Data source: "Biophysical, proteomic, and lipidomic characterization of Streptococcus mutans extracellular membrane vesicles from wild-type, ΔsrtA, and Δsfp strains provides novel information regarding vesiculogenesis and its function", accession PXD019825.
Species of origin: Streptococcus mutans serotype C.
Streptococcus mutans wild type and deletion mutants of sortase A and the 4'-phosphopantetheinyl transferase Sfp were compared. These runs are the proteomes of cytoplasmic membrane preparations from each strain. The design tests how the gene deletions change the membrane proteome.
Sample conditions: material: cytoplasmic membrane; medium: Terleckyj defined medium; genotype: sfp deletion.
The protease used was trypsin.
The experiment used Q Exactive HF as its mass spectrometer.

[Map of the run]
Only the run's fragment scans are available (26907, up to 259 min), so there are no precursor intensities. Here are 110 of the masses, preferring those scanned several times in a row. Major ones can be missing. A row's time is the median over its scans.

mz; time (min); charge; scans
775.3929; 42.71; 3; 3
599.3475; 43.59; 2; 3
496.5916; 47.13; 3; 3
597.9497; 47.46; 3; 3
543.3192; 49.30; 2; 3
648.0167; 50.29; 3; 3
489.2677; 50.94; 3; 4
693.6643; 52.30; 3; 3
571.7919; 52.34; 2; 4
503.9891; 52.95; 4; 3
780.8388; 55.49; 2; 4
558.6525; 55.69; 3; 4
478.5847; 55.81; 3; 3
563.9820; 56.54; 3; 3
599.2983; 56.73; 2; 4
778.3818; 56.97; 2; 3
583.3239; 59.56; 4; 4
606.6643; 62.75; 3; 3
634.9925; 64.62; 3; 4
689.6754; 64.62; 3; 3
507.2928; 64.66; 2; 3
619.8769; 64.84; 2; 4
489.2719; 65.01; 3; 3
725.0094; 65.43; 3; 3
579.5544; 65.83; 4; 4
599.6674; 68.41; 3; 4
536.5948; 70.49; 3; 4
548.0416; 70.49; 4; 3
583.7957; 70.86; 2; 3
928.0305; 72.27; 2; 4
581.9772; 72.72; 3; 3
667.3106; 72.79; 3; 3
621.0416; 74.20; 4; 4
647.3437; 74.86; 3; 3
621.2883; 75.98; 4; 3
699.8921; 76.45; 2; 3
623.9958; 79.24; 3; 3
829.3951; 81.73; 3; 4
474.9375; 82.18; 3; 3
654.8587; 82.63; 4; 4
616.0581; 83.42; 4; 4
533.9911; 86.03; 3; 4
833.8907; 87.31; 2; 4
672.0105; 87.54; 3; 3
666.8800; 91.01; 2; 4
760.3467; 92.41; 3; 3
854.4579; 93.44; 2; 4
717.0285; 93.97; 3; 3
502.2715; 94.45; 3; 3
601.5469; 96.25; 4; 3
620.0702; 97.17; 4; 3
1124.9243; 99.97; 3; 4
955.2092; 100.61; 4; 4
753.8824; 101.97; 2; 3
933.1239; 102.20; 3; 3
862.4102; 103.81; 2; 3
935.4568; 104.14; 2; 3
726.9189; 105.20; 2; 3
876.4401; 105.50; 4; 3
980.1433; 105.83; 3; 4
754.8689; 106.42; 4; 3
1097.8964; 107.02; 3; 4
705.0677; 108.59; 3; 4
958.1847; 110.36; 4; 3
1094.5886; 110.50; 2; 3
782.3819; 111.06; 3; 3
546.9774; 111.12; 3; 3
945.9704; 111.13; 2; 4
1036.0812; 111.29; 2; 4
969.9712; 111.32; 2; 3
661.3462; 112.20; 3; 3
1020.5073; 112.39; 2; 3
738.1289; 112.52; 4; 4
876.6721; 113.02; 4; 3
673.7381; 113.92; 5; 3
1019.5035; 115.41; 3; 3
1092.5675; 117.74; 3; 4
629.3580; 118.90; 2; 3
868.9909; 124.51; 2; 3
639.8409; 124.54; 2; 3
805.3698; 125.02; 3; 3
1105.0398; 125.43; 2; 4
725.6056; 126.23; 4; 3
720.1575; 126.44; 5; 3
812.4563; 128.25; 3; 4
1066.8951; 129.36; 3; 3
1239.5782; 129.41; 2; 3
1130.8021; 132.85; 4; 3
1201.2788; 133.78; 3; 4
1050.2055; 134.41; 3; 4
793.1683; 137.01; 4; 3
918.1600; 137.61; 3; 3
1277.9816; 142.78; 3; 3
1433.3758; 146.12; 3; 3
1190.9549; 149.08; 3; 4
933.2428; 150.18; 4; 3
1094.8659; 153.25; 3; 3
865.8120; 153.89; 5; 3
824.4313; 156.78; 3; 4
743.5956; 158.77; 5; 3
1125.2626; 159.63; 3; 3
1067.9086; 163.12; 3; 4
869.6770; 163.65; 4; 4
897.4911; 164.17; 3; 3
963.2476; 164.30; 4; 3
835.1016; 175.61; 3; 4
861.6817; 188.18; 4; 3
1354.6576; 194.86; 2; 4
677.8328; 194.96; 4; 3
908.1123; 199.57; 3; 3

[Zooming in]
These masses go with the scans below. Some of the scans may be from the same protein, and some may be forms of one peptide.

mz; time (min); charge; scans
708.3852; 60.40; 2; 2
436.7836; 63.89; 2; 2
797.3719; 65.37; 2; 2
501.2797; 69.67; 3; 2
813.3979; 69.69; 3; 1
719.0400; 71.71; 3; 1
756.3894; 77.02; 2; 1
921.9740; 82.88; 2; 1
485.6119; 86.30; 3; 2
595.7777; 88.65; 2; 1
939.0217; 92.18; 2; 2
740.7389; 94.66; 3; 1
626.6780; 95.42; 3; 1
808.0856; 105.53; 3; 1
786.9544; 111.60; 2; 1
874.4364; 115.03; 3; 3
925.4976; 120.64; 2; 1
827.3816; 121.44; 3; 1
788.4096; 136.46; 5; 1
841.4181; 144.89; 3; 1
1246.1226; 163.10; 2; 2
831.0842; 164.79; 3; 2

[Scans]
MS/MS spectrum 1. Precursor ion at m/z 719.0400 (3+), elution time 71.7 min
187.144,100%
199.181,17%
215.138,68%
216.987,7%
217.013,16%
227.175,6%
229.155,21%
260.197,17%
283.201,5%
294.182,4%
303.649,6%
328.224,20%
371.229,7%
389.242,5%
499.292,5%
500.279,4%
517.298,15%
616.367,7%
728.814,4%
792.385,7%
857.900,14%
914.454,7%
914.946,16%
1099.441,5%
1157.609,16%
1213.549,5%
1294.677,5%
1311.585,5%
Top candidate: TLIIMSDSHGDQQIVQEIK (very strong, 99%)
Explained peaks:
260.20: y2
389.24: y3
517.30: y4
616.37: y5
1157.61: y10
1294.68: y11
792.39: y14^2+
857.90: y15^2+
914.45: y16^2+
215.14: b2
328.22: b3
371.23: y3-H2O
499.29: y4-H2O
500.28: y4-NH3
187.14: a2
199.18: internal-LI-CO
227.18: internal-LI

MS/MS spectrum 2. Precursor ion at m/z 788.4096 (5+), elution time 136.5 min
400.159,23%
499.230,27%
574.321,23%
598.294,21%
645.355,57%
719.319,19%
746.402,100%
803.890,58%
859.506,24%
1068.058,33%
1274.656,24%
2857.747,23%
Top candidate: FDHVVLSELHVSDQVVNEAFDKIDKDVLTALENAK (weak, 60%)
Explained peaks:
574.32: y5
645.36: y6
746.40: y7
400.16: b3
499.23: b4
598.29: b5
803.89: b14^2+

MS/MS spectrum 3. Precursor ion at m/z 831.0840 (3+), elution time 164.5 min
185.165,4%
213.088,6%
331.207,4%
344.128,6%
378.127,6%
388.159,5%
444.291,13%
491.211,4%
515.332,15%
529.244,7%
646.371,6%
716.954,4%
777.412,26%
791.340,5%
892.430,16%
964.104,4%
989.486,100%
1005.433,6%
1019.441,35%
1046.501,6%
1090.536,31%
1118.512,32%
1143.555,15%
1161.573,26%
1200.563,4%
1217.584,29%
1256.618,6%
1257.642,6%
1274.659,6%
Top candidate: IN(deam)GGWLDFDVVIATPDMMAIVGR (strong, 90%)
Explained peaks:
331.21: y3
444.29: y4
515.33: y5
646.37: y6
777.41: y7
892.43: y8
989.49: y9
1090.54: y10
1161.57: y11
1274.66: y12
529.24: b5
1019.44: b9
1118.51: b10
1217.58: b11
1143.56: y11-H2O
1257.64: y12-NH3
1200.56: b11-NH3
213.09: internal-PD
344.13: internal-PDM
378.13: internal-DFD
491.21: internal-LDFD

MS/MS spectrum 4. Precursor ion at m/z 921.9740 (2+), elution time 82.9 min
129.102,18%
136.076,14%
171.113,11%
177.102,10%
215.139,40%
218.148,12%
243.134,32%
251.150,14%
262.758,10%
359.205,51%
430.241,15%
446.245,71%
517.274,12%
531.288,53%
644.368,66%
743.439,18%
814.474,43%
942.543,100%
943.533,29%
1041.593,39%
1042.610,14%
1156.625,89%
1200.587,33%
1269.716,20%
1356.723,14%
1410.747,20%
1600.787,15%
Top candidate: LEEDSLDVQAVITAPSR (very strong, 99%)
Explained peaks:
359.21: y3
430.24: y4
531.29: y5
644.37: y6
743.44: y7
814.47: y8
942.54: y9
1041.59: y10
1156.63: y11
1269.72: y12
1356.72: y13
1600.79: y15
243.13: b2
215.14: a2
171.11: internal-AV

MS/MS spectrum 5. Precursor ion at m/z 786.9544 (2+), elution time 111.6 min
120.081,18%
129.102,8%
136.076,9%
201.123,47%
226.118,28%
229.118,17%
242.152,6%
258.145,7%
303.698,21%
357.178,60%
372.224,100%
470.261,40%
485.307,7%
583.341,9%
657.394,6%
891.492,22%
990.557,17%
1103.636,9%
Top candidate: DIQLLVFSATIPQK (very strong, 99%)
Explained peaks:
372.22: y3
485.31: y4
657.39: y6
891.49: y8
990.56: y9
1103.64: y10
229.12: b2
357.18: b3
470.26: b4
583.34: b5
129.10: y1-H2O
258.15: y2-NH3
201.12: a2
226.12: internal-PQ
242.15: internal-IQ
120.08: immonium F

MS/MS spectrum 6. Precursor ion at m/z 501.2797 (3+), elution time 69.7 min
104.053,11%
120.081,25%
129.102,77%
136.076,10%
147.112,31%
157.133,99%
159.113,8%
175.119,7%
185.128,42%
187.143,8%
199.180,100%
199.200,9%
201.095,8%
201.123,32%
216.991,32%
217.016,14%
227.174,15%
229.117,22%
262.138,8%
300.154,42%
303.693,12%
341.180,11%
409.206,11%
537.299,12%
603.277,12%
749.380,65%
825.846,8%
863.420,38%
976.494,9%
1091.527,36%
Top candidate: IIAIDINPDKFDK (very strong, 99%)
Explained peaks:
147.11: y1
262.14: y2
409.21: y3
537.30: y4
749.38: y6
863.42: y7
976.49: y8
1091.53: y9
227.17: b2
129.10: y1-H2O
199.18: a2
157.13: internal-IA-CO
185.13: internal-IA
201.12: internal-ID-CO
229.12: internal-ID
300.15: internal-AID
341.18: internal-PDK
603.28: internal-PDKFD
120.08: immonium F

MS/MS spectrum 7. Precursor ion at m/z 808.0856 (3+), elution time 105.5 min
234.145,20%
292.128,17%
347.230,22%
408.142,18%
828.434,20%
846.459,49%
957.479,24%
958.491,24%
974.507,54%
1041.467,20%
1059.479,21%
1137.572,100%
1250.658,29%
Top candidate: LTGTNEEISNILYQEQLELSK (strong, 90%)
Explained peaks:
234.15: y2
347.23: y3
846.46: y7
974.51: y8
1137.57: y9
1250.66: y10
1059.48: b10
828.43: y7-H2O
957.48: y8-NH3
1041.47: b10-H2O
292.13: internal-YQ
958.49: y8-NH3 iso1

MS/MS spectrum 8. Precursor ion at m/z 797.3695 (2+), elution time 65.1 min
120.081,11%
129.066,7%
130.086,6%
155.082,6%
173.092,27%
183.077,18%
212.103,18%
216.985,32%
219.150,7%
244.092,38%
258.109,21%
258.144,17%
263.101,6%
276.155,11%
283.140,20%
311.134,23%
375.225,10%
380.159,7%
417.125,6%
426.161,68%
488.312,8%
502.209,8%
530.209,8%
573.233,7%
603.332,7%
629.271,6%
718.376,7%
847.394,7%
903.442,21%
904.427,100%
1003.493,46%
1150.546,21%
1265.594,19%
Top candidate: EAGADFVGEDDLVQ(deam)K (very strong, 99%)
Explained peaks:
276.16: y2
375.23: y3
488.31: y4
603.33: y5
847.39: y7
904.43: y8
1003.49: y9
1150.55: y10
1265.59: y11
258.11: b3
130.09: y1-NH3
258.14: y2-H2O
183.08: b2-H2O
311.13: b4-H2O
426.16: b5-H2O
573.23: b6-H2O
173.09: a2
129.07: internal-AG
244.09: internal-GAD
263.10: internal-DF
417.13: internal-GEDD
120.08: immonium F

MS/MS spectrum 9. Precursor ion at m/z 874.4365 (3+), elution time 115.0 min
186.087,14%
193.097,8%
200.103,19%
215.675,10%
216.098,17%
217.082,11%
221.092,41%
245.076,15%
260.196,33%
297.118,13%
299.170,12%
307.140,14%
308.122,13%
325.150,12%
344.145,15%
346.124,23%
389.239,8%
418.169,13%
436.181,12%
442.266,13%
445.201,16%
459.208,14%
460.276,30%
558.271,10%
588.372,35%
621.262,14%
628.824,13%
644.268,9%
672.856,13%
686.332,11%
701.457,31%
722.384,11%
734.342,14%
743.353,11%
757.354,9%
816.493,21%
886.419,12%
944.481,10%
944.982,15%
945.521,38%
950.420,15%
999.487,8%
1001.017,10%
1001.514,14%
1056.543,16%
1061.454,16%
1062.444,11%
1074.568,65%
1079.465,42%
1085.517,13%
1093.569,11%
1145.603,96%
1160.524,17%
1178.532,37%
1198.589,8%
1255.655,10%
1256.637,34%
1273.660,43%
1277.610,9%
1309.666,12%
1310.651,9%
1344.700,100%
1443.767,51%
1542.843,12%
Top candidate: SGHLDIHKAHTFVVDEADMTLDLG (weak, 40%)
Explained peaks:
1079.47: y10
1178.53: y11
1277.61: y12
1056.54: y19^2+
1344.70: b12
672.86: b12^2+
1443.77: b13
722.38: b13^2+
1542.84: b14
1273.66: b23^2+
1061.45: y10-H2O
1160.52: y11-H2O

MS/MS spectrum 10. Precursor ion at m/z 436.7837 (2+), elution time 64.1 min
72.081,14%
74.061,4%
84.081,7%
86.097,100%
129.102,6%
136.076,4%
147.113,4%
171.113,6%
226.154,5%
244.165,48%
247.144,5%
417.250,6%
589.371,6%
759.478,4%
Top candidate: LGIVFVPK (very strong, 99%)
Explained peaks:
147.11: y1
244.17: y2
589.37: y5
759.48: y7
171.11: b2
129.10: y1-H2O
226.15: y2-H2O
247.14: internal-VF
417.25: internal-GIVF
72.08: immonium V
84.08: immonium K-NH3
86.10: immonium L/I

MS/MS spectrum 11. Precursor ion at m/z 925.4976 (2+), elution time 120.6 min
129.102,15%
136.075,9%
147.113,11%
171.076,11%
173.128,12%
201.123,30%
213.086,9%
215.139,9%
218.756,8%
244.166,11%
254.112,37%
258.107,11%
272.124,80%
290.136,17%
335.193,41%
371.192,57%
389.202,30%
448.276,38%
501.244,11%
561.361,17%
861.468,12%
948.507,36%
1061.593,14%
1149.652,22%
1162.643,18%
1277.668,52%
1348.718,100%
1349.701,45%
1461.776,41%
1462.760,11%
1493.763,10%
Top candidate: TSTVIADTISNWLISTK (very strong, 99%)
Explained peaks:
147.11: y1
335.19: y3
448.28: y4
561.36: y5
861.47: y7
948.51: y8
1061.59: y9
1162.64: y10
1277.67: y11
1348.72: y12
1461.78: y13
290.14: b3
389.20: b4
129.10: y1-H2O
171.08: b2-H2O
272.12: b3-H2O
371.19: b4-H2O
173.13: internal-TV-CO
201.12: internal-TV
215.14: internal-TI
501.24: internal-ISNW

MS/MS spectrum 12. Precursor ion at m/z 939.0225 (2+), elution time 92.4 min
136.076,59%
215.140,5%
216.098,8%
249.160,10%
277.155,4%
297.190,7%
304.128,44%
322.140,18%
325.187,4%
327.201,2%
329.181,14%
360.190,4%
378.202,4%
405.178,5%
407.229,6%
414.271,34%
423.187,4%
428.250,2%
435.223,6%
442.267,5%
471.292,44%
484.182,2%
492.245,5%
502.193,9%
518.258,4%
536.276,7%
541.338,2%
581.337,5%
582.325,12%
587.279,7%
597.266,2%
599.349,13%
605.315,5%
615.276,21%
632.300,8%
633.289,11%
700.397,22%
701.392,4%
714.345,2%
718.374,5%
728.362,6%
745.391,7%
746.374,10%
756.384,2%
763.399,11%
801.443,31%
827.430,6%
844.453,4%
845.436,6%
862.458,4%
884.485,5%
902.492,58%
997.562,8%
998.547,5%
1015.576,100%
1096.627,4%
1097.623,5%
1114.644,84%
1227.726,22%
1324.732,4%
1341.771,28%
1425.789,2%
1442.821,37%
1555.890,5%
Top candidate: GTYITNLVLTTTQGPGIK (very strong, 99%)
Explained peaks:
414.27: y4
471.29: y5
599.35: y6
700.40: y7
801.44: y8
902.49: y9
1015.58: y10
1114.64: y11
1227.73: y12
1341.77: y13
1442.82: y14
1555.89: y15
322.14: b3
435.22: b4
536.28: b5
763.40: b7
862.46: b8
582.33: y6-NH3
884.49: y9-H2O
997.56: y10-H2O
998.55: y10-NH3
1096.63: y11-H2O
1097.62: y11-NH3
1425.79: y14-NH3
304.13: b3-H2O
518.26: b5-H2O
632.30: b6-H2O
633.29: b6-NH3
745.39: b7-H2O
746.37: b7-NH3
844.45: b8-H2O
845.44: b8-NH3
407.23: a4
215.14: internal-IT
216.10: internal-TN
249.16: internal-YI-CO
277.16: internal-YI
325.19: internal-GPGI
327.20: internal-NLV
329.18: internal-ITN
360.19: internal-TYI-H2O
378.20: internal-TYI
428.25: internal-TNLV
442.27: internal-ITNL
492.25: internal-YITN
136.08: immonium Y

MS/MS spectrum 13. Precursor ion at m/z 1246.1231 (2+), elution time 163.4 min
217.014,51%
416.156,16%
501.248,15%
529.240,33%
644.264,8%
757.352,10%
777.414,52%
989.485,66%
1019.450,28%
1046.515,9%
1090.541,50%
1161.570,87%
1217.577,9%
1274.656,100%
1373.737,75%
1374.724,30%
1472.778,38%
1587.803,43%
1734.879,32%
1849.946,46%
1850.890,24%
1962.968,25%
Same neutral mass as scan 3, at another charge. The peaks in common include scan 3's b5, b9, b11, y7, y9, y10, y11 and y12.
Top candidate: IN(deam)GGWLDFDVVIATPDMMAIVGR (strong, 90%)
Explained peaks:
777.41: y7
989.49: y9
1090.54: y10
1161.57: y11
1274.66: y12
1373.74: y13
1472.78: y14
1587.80: y15
1734.88: y16
1849.95: y17
1962.97: y18
529.24: b5
757.35: b7
1019.45: b9
1217.58: b11
501.25: a5
416.16: internal-N(deam)GGW

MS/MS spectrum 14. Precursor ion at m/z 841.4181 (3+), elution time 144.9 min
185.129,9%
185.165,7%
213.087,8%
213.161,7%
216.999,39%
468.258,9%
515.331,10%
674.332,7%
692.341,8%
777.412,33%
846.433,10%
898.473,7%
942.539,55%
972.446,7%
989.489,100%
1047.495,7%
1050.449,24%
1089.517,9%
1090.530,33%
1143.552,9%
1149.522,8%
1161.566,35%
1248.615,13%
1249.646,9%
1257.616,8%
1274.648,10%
Top candidate: IN(deam)SGWLDFDVVIATPDMMAIVGR at M+1 (strong, 85%); alternatively INSGWLDFDVVIATPDMMAIVGR at M+2 (very weak, 5%)
The extra dalton could be deamidation or an isotope peak.
Explained peaks, assuming the first:
515.33: y5
777.41: y7
989.49: y9
1090.53: y10
1161.57: y11
1274.65: y12
972.45: y9-NH3
1143.55: y11-H2O
1257.62: y12-NH3
185.13: internal-IA
185.17: internal-VI-CO
213.09: internal-PD
213.16: internal-VI

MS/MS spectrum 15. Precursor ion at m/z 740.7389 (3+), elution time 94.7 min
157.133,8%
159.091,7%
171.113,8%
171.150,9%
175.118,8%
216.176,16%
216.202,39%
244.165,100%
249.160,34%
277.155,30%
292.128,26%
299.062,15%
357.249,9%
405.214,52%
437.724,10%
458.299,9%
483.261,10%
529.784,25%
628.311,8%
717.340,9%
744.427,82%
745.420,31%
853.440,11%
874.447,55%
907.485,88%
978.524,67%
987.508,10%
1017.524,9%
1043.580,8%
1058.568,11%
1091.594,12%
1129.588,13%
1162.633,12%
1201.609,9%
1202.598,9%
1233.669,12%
Top candidate: IYQVGGAQGIAALAYGTQTLPK (very strong, 99%)
Explained peaks:
244.17: y2
357.25: y3
458.30: y4
744.43: y7
907.49: y8
978.52: y9
1091.59: y10
1162.63: y11
1233.67: y12
277.16: b2
405.21: b3
874.45: b9
987.51: b10
1058.57: b11
1129.59: b12
249.16: a2
171.11: internal-GI
292.13: internal-YQ

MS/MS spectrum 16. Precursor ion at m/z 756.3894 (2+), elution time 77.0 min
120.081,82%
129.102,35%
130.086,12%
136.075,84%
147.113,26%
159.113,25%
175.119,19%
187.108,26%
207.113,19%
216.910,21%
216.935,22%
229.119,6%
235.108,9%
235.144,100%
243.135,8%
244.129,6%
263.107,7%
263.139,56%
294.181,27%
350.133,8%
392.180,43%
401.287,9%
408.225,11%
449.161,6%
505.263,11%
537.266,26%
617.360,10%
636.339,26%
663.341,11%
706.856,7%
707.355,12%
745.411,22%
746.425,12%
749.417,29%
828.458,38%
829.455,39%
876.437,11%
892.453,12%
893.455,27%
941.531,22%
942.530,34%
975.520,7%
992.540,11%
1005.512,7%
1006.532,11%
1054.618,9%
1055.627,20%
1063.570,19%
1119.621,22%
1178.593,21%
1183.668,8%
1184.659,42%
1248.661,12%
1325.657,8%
Top candidate: VSFDADKLVENFK (very strong, 99%)
Explained peaks:
147.11: y1
294.18: y2
408.23: y3
537.27: y4
636.34: y5
749.42: y6
992.54: y8
1063.57: y9
1178.59: y10
1325.66: y11
663.34: y11^2+
706.86: y12^2+
187.11: b2
876.44: b8
975.52: b9
129.10: y1-H2O
130.09: y1-NH3
159.11: a2
350.13: internal-SFD
120.08: immonium F
707.36: y12^2+ iso1
Likely also present: YVELIM(ox)QTDIIR, charge 2, m/z 755.40; its peaks: y1 175.12, b2 263.14, b3 392.18, y3 401.29, b4 505.26, y5 617.36, y7 892.45

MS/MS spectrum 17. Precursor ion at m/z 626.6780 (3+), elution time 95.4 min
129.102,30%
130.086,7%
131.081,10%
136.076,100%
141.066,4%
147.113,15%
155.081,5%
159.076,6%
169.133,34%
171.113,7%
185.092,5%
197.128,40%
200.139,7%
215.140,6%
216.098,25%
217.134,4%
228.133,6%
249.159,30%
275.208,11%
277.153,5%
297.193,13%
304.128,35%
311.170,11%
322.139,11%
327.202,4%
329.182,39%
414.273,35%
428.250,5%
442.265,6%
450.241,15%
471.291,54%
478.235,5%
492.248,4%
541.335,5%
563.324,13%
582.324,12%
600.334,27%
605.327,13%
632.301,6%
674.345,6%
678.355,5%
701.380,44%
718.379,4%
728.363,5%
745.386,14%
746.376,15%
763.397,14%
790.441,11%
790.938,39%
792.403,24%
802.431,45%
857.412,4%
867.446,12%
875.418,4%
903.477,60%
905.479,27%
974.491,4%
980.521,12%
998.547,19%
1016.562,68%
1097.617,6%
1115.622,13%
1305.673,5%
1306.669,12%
Against scan 12, this peptide measures about 0.98 Da heavier. Recurring here: scan 12's b3, b7, y4 and y5. Shifted by that mass: scan 12's y6 to 600.33, y7 to 701.38, y8 to 802.43, y9 to 903.48, y10 to 1016.56.
Top candidate: GTYITNLVLTTTQ(deam)GPGIK (very strong, 99%)
Explained peaks:
147.11: y1
414.27: y4
471.29: y5
600.33: y6
701.38: y7
802.43: y8
903.48: y9
1016.56: y10
1115.62: y11
159.08: b2
322.14: b3
763.40: b7
129.10: y1-H2O
130.09: y1-NH3
998.55: y10-H2O
1097.62: y11-H2O
141.07: b2-H2O
304.13: b3-H2O
632.30: b6-H2O
745.39: b7-H2O
746.38: b7-NH3
131.08: a2
155.08: internal-GP
171.11: internal-GI
197.13: internal-IT-H2O
200.14: internal-NL-CO
215.14: internal-IT
216.10: internal-TN
228.13: internal-NL
249.16: internal-YI-CO
277.15: internal-YI
311.17: internal-ITN-H2O
327.20: internal-NLV
329.18: internal-ITN
428.25: internal-TNLV
442.27: internal-ITNL
492.25: internal-YITN
136.08: immonium Y

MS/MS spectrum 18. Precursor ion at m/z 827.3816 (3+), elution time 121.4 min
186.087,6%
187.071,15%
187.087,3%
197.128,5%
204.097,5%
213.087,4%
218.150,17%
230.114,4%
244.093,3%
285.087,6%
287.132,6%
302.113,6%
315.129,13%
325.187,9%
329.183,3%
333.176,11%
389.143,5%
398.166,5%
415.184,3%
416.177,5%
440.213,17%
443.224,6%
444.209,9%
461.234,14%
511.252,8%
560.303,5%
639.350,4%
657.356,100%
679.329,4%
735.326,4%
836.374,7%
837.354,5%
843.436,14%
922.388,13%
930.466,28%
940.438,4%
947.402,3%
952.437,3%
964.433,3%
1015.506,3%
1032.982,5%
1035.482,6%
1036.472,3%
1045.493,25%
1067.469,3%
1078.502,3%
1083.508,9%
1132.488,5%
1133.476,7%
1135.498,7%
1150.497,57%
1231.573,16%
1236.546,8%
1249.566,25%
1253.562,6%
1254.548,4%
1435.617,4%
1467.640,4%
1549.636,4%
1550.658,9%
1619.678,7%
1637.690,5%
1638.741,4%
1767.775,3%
Top candidate: not identified

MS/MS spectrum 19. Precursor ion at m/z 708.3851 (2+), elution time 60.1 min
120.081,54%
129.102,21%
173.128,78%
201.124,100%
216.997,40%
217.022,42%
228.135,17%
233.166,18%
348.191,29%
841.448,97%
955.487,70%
Top candidate: TVFINPGSISQPR (strong, 90%)
Explained peaks:
841.45: y8
955.49: y9
201.12: b2
348.19: b3
173.13: a2
228.14: internal-IN
120.08: immonium F

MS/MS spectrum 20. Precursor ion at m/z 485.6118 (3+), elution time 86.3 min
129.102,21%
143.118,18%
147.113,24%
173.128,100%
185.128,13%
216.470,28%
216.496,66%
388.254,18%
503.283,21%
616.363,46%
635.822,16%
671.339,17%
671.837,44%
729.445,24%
Top candidate: AQEVANILIDAGIK (strong, 90%)
Explained peaks:
147.11: y1
388.25: y4
503.28: y5
616.36: y6
729.45: y7
129.10: y1-H2O

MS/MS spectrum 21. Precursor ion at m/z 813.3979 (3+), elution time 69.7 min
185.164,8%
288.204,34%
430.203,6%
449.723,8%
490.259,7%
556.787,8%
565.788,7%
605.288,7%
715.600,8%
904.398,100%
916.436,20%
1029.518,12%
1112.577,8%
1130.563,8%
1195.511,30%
Top candidate: TGRN(deam)GLSGTAITLYQPSDDSDIR (strong, 85%)
Explained peaks:
288.20: y2
490.26: y4
605.29: y5
904.40: y8
1195.51: y10
430.20: b4
916.44: b10
1029.52: b11
1130.56: b12
565.79: b12^2+
449.72: b10-H2O^2+
1112.58: b12-H2O
556.79: b12-H2O^2+

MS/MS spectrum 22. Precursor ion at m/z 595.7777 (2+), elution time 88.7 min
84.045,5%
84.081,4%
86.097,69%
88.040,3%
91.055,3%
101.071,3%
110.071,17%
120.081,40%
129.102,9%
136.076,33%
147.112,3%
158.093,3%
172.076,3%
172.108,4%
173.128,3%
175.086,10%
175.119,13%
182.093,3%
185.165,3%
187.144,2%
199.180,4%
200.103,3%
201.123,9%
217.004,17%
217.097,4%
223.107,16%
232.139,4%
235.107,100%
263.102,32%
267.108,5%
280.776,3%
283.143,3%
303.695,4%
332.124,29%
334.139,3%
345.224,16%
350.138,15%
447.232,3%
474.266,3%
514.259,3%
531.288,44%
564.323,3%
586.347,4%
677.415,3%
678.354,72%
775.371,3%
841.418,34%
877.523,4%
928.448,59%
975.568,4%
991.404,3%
Top candidate: DFSYFGELGR (very strong, 99%)
Explained peaks:
175.12: y1
232.14: y2
345.22: y3
474.27: y4
531.29: y5
678.35: y6
841.42: y7
928.45: y8
263.10: b2
350.14: b3
158.09: y1-NH3
514.26: y5-NH3
332.12: b3-H2O
88.04: a1
235.11: a2
334.14: internal-FGE
84.05: immonium E-H2O
86.10: immonium L/I
120.08: immonium F
136.08: immonium Y

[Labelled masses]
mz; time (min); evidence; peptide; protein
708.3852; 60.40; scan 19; TVFINPGSISQPR; Phosphoesterase (Q8DSQ7)
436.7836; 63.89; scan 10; LGIVFVPK; cshB
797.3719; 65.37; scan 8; EAGADFVGEDDLVQ(deam)K; rplA
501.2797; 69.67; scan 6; IIAIDINPDKFDK; S-(hydroxymethyl)glutathione dehydrogenase (A0AAX1K2B0)
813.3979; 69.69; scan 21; TGRN(deam)GLSGTAITLYQPSDDSDIR; cshB
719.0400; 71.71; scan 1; TLIIMSDSHGDQQIVQEIK; Phosphoesterase (Q8DSQ7)
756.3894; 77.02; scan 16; VSFDADKLVENFK; rplA
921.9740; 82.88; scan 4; LEEDSLDVQAVITAPSR; cshB
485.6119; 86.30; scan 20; AQEVANILIDAGIK; rex
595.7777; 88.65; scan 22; DFSYFGELGR; rex
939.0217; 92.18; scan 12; GTYITNLVLTTTQGPGIK; rplA
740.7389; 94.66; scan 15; IYQVGGAQGIAALAYGTQTLPK; hisD
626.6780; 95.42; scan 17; GTYITNLVLTTTQ(deam)GPGIK; rplA
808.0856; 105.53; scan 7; LTGTNEEISNILYQEQLELSK; a variant or close relative of hisD
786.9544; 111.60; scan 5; DIQLLVFSATIPQK; cshB
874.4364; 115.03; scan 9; SGHLDIHKAHTFVVDEADMTLDLG (only a guess); cshB, if the peptide is right
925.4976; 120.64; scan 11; TSTVIADTISNWLISTK; cshB
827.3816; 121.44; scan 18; unknown; -
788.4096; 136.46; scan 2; FDHVVLSELHVSDQVVNEAFDKIDKDVLTALENAK (uncertain); hisD, if the peptide is right
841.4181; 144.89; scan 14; IN(deam)SGWLDFDVVIATPDMMAIVGR at M+1; a variant or close relative of rplA
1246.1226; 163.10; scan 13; IN(deam)GGWLDFDVVIATPDMMAIVGR; rplA
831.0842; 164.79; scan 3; IN(deam)GGWLDFDVVIATPDMMAIVGR; rplA

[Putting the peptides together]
- Scans 1 and 19: 2 peptides of Phosphoesterase (SMU_1716c, Q8DSQ7). These scans cover residues 5-23 and 121-133 of its 172 residues.
- Scans 3, 8, 12, 13, 14, 16 and 17: 5 peptides of Large ribosomal subunit protein uL1 (rplA, Q8DSY0) or of its close relatives.
- Scans 4, 5, 10, 11 and 21: 5 peptides of DEAD-box ATP-dependent RNA helicase CshB (cshB, A0AAX1JZX5). These scans cover residues 63-79, 177-190, 209-225, 333-355 and 360-367 of its 447 residues. Scan 9 may belong here too.
- Scans 7 and 15: 2 peptides of Histidinol dehydrogenase (hisD, Q8DTQ7) or of its close relatives. Scan 2 may belong here too.
- Scans 20 and 22: 2 peptides of Redox-sensing transcriptional repressor Rex (rex, Q8DU91). These scans cover residues 52-61 and 161-174 of its 213 residues.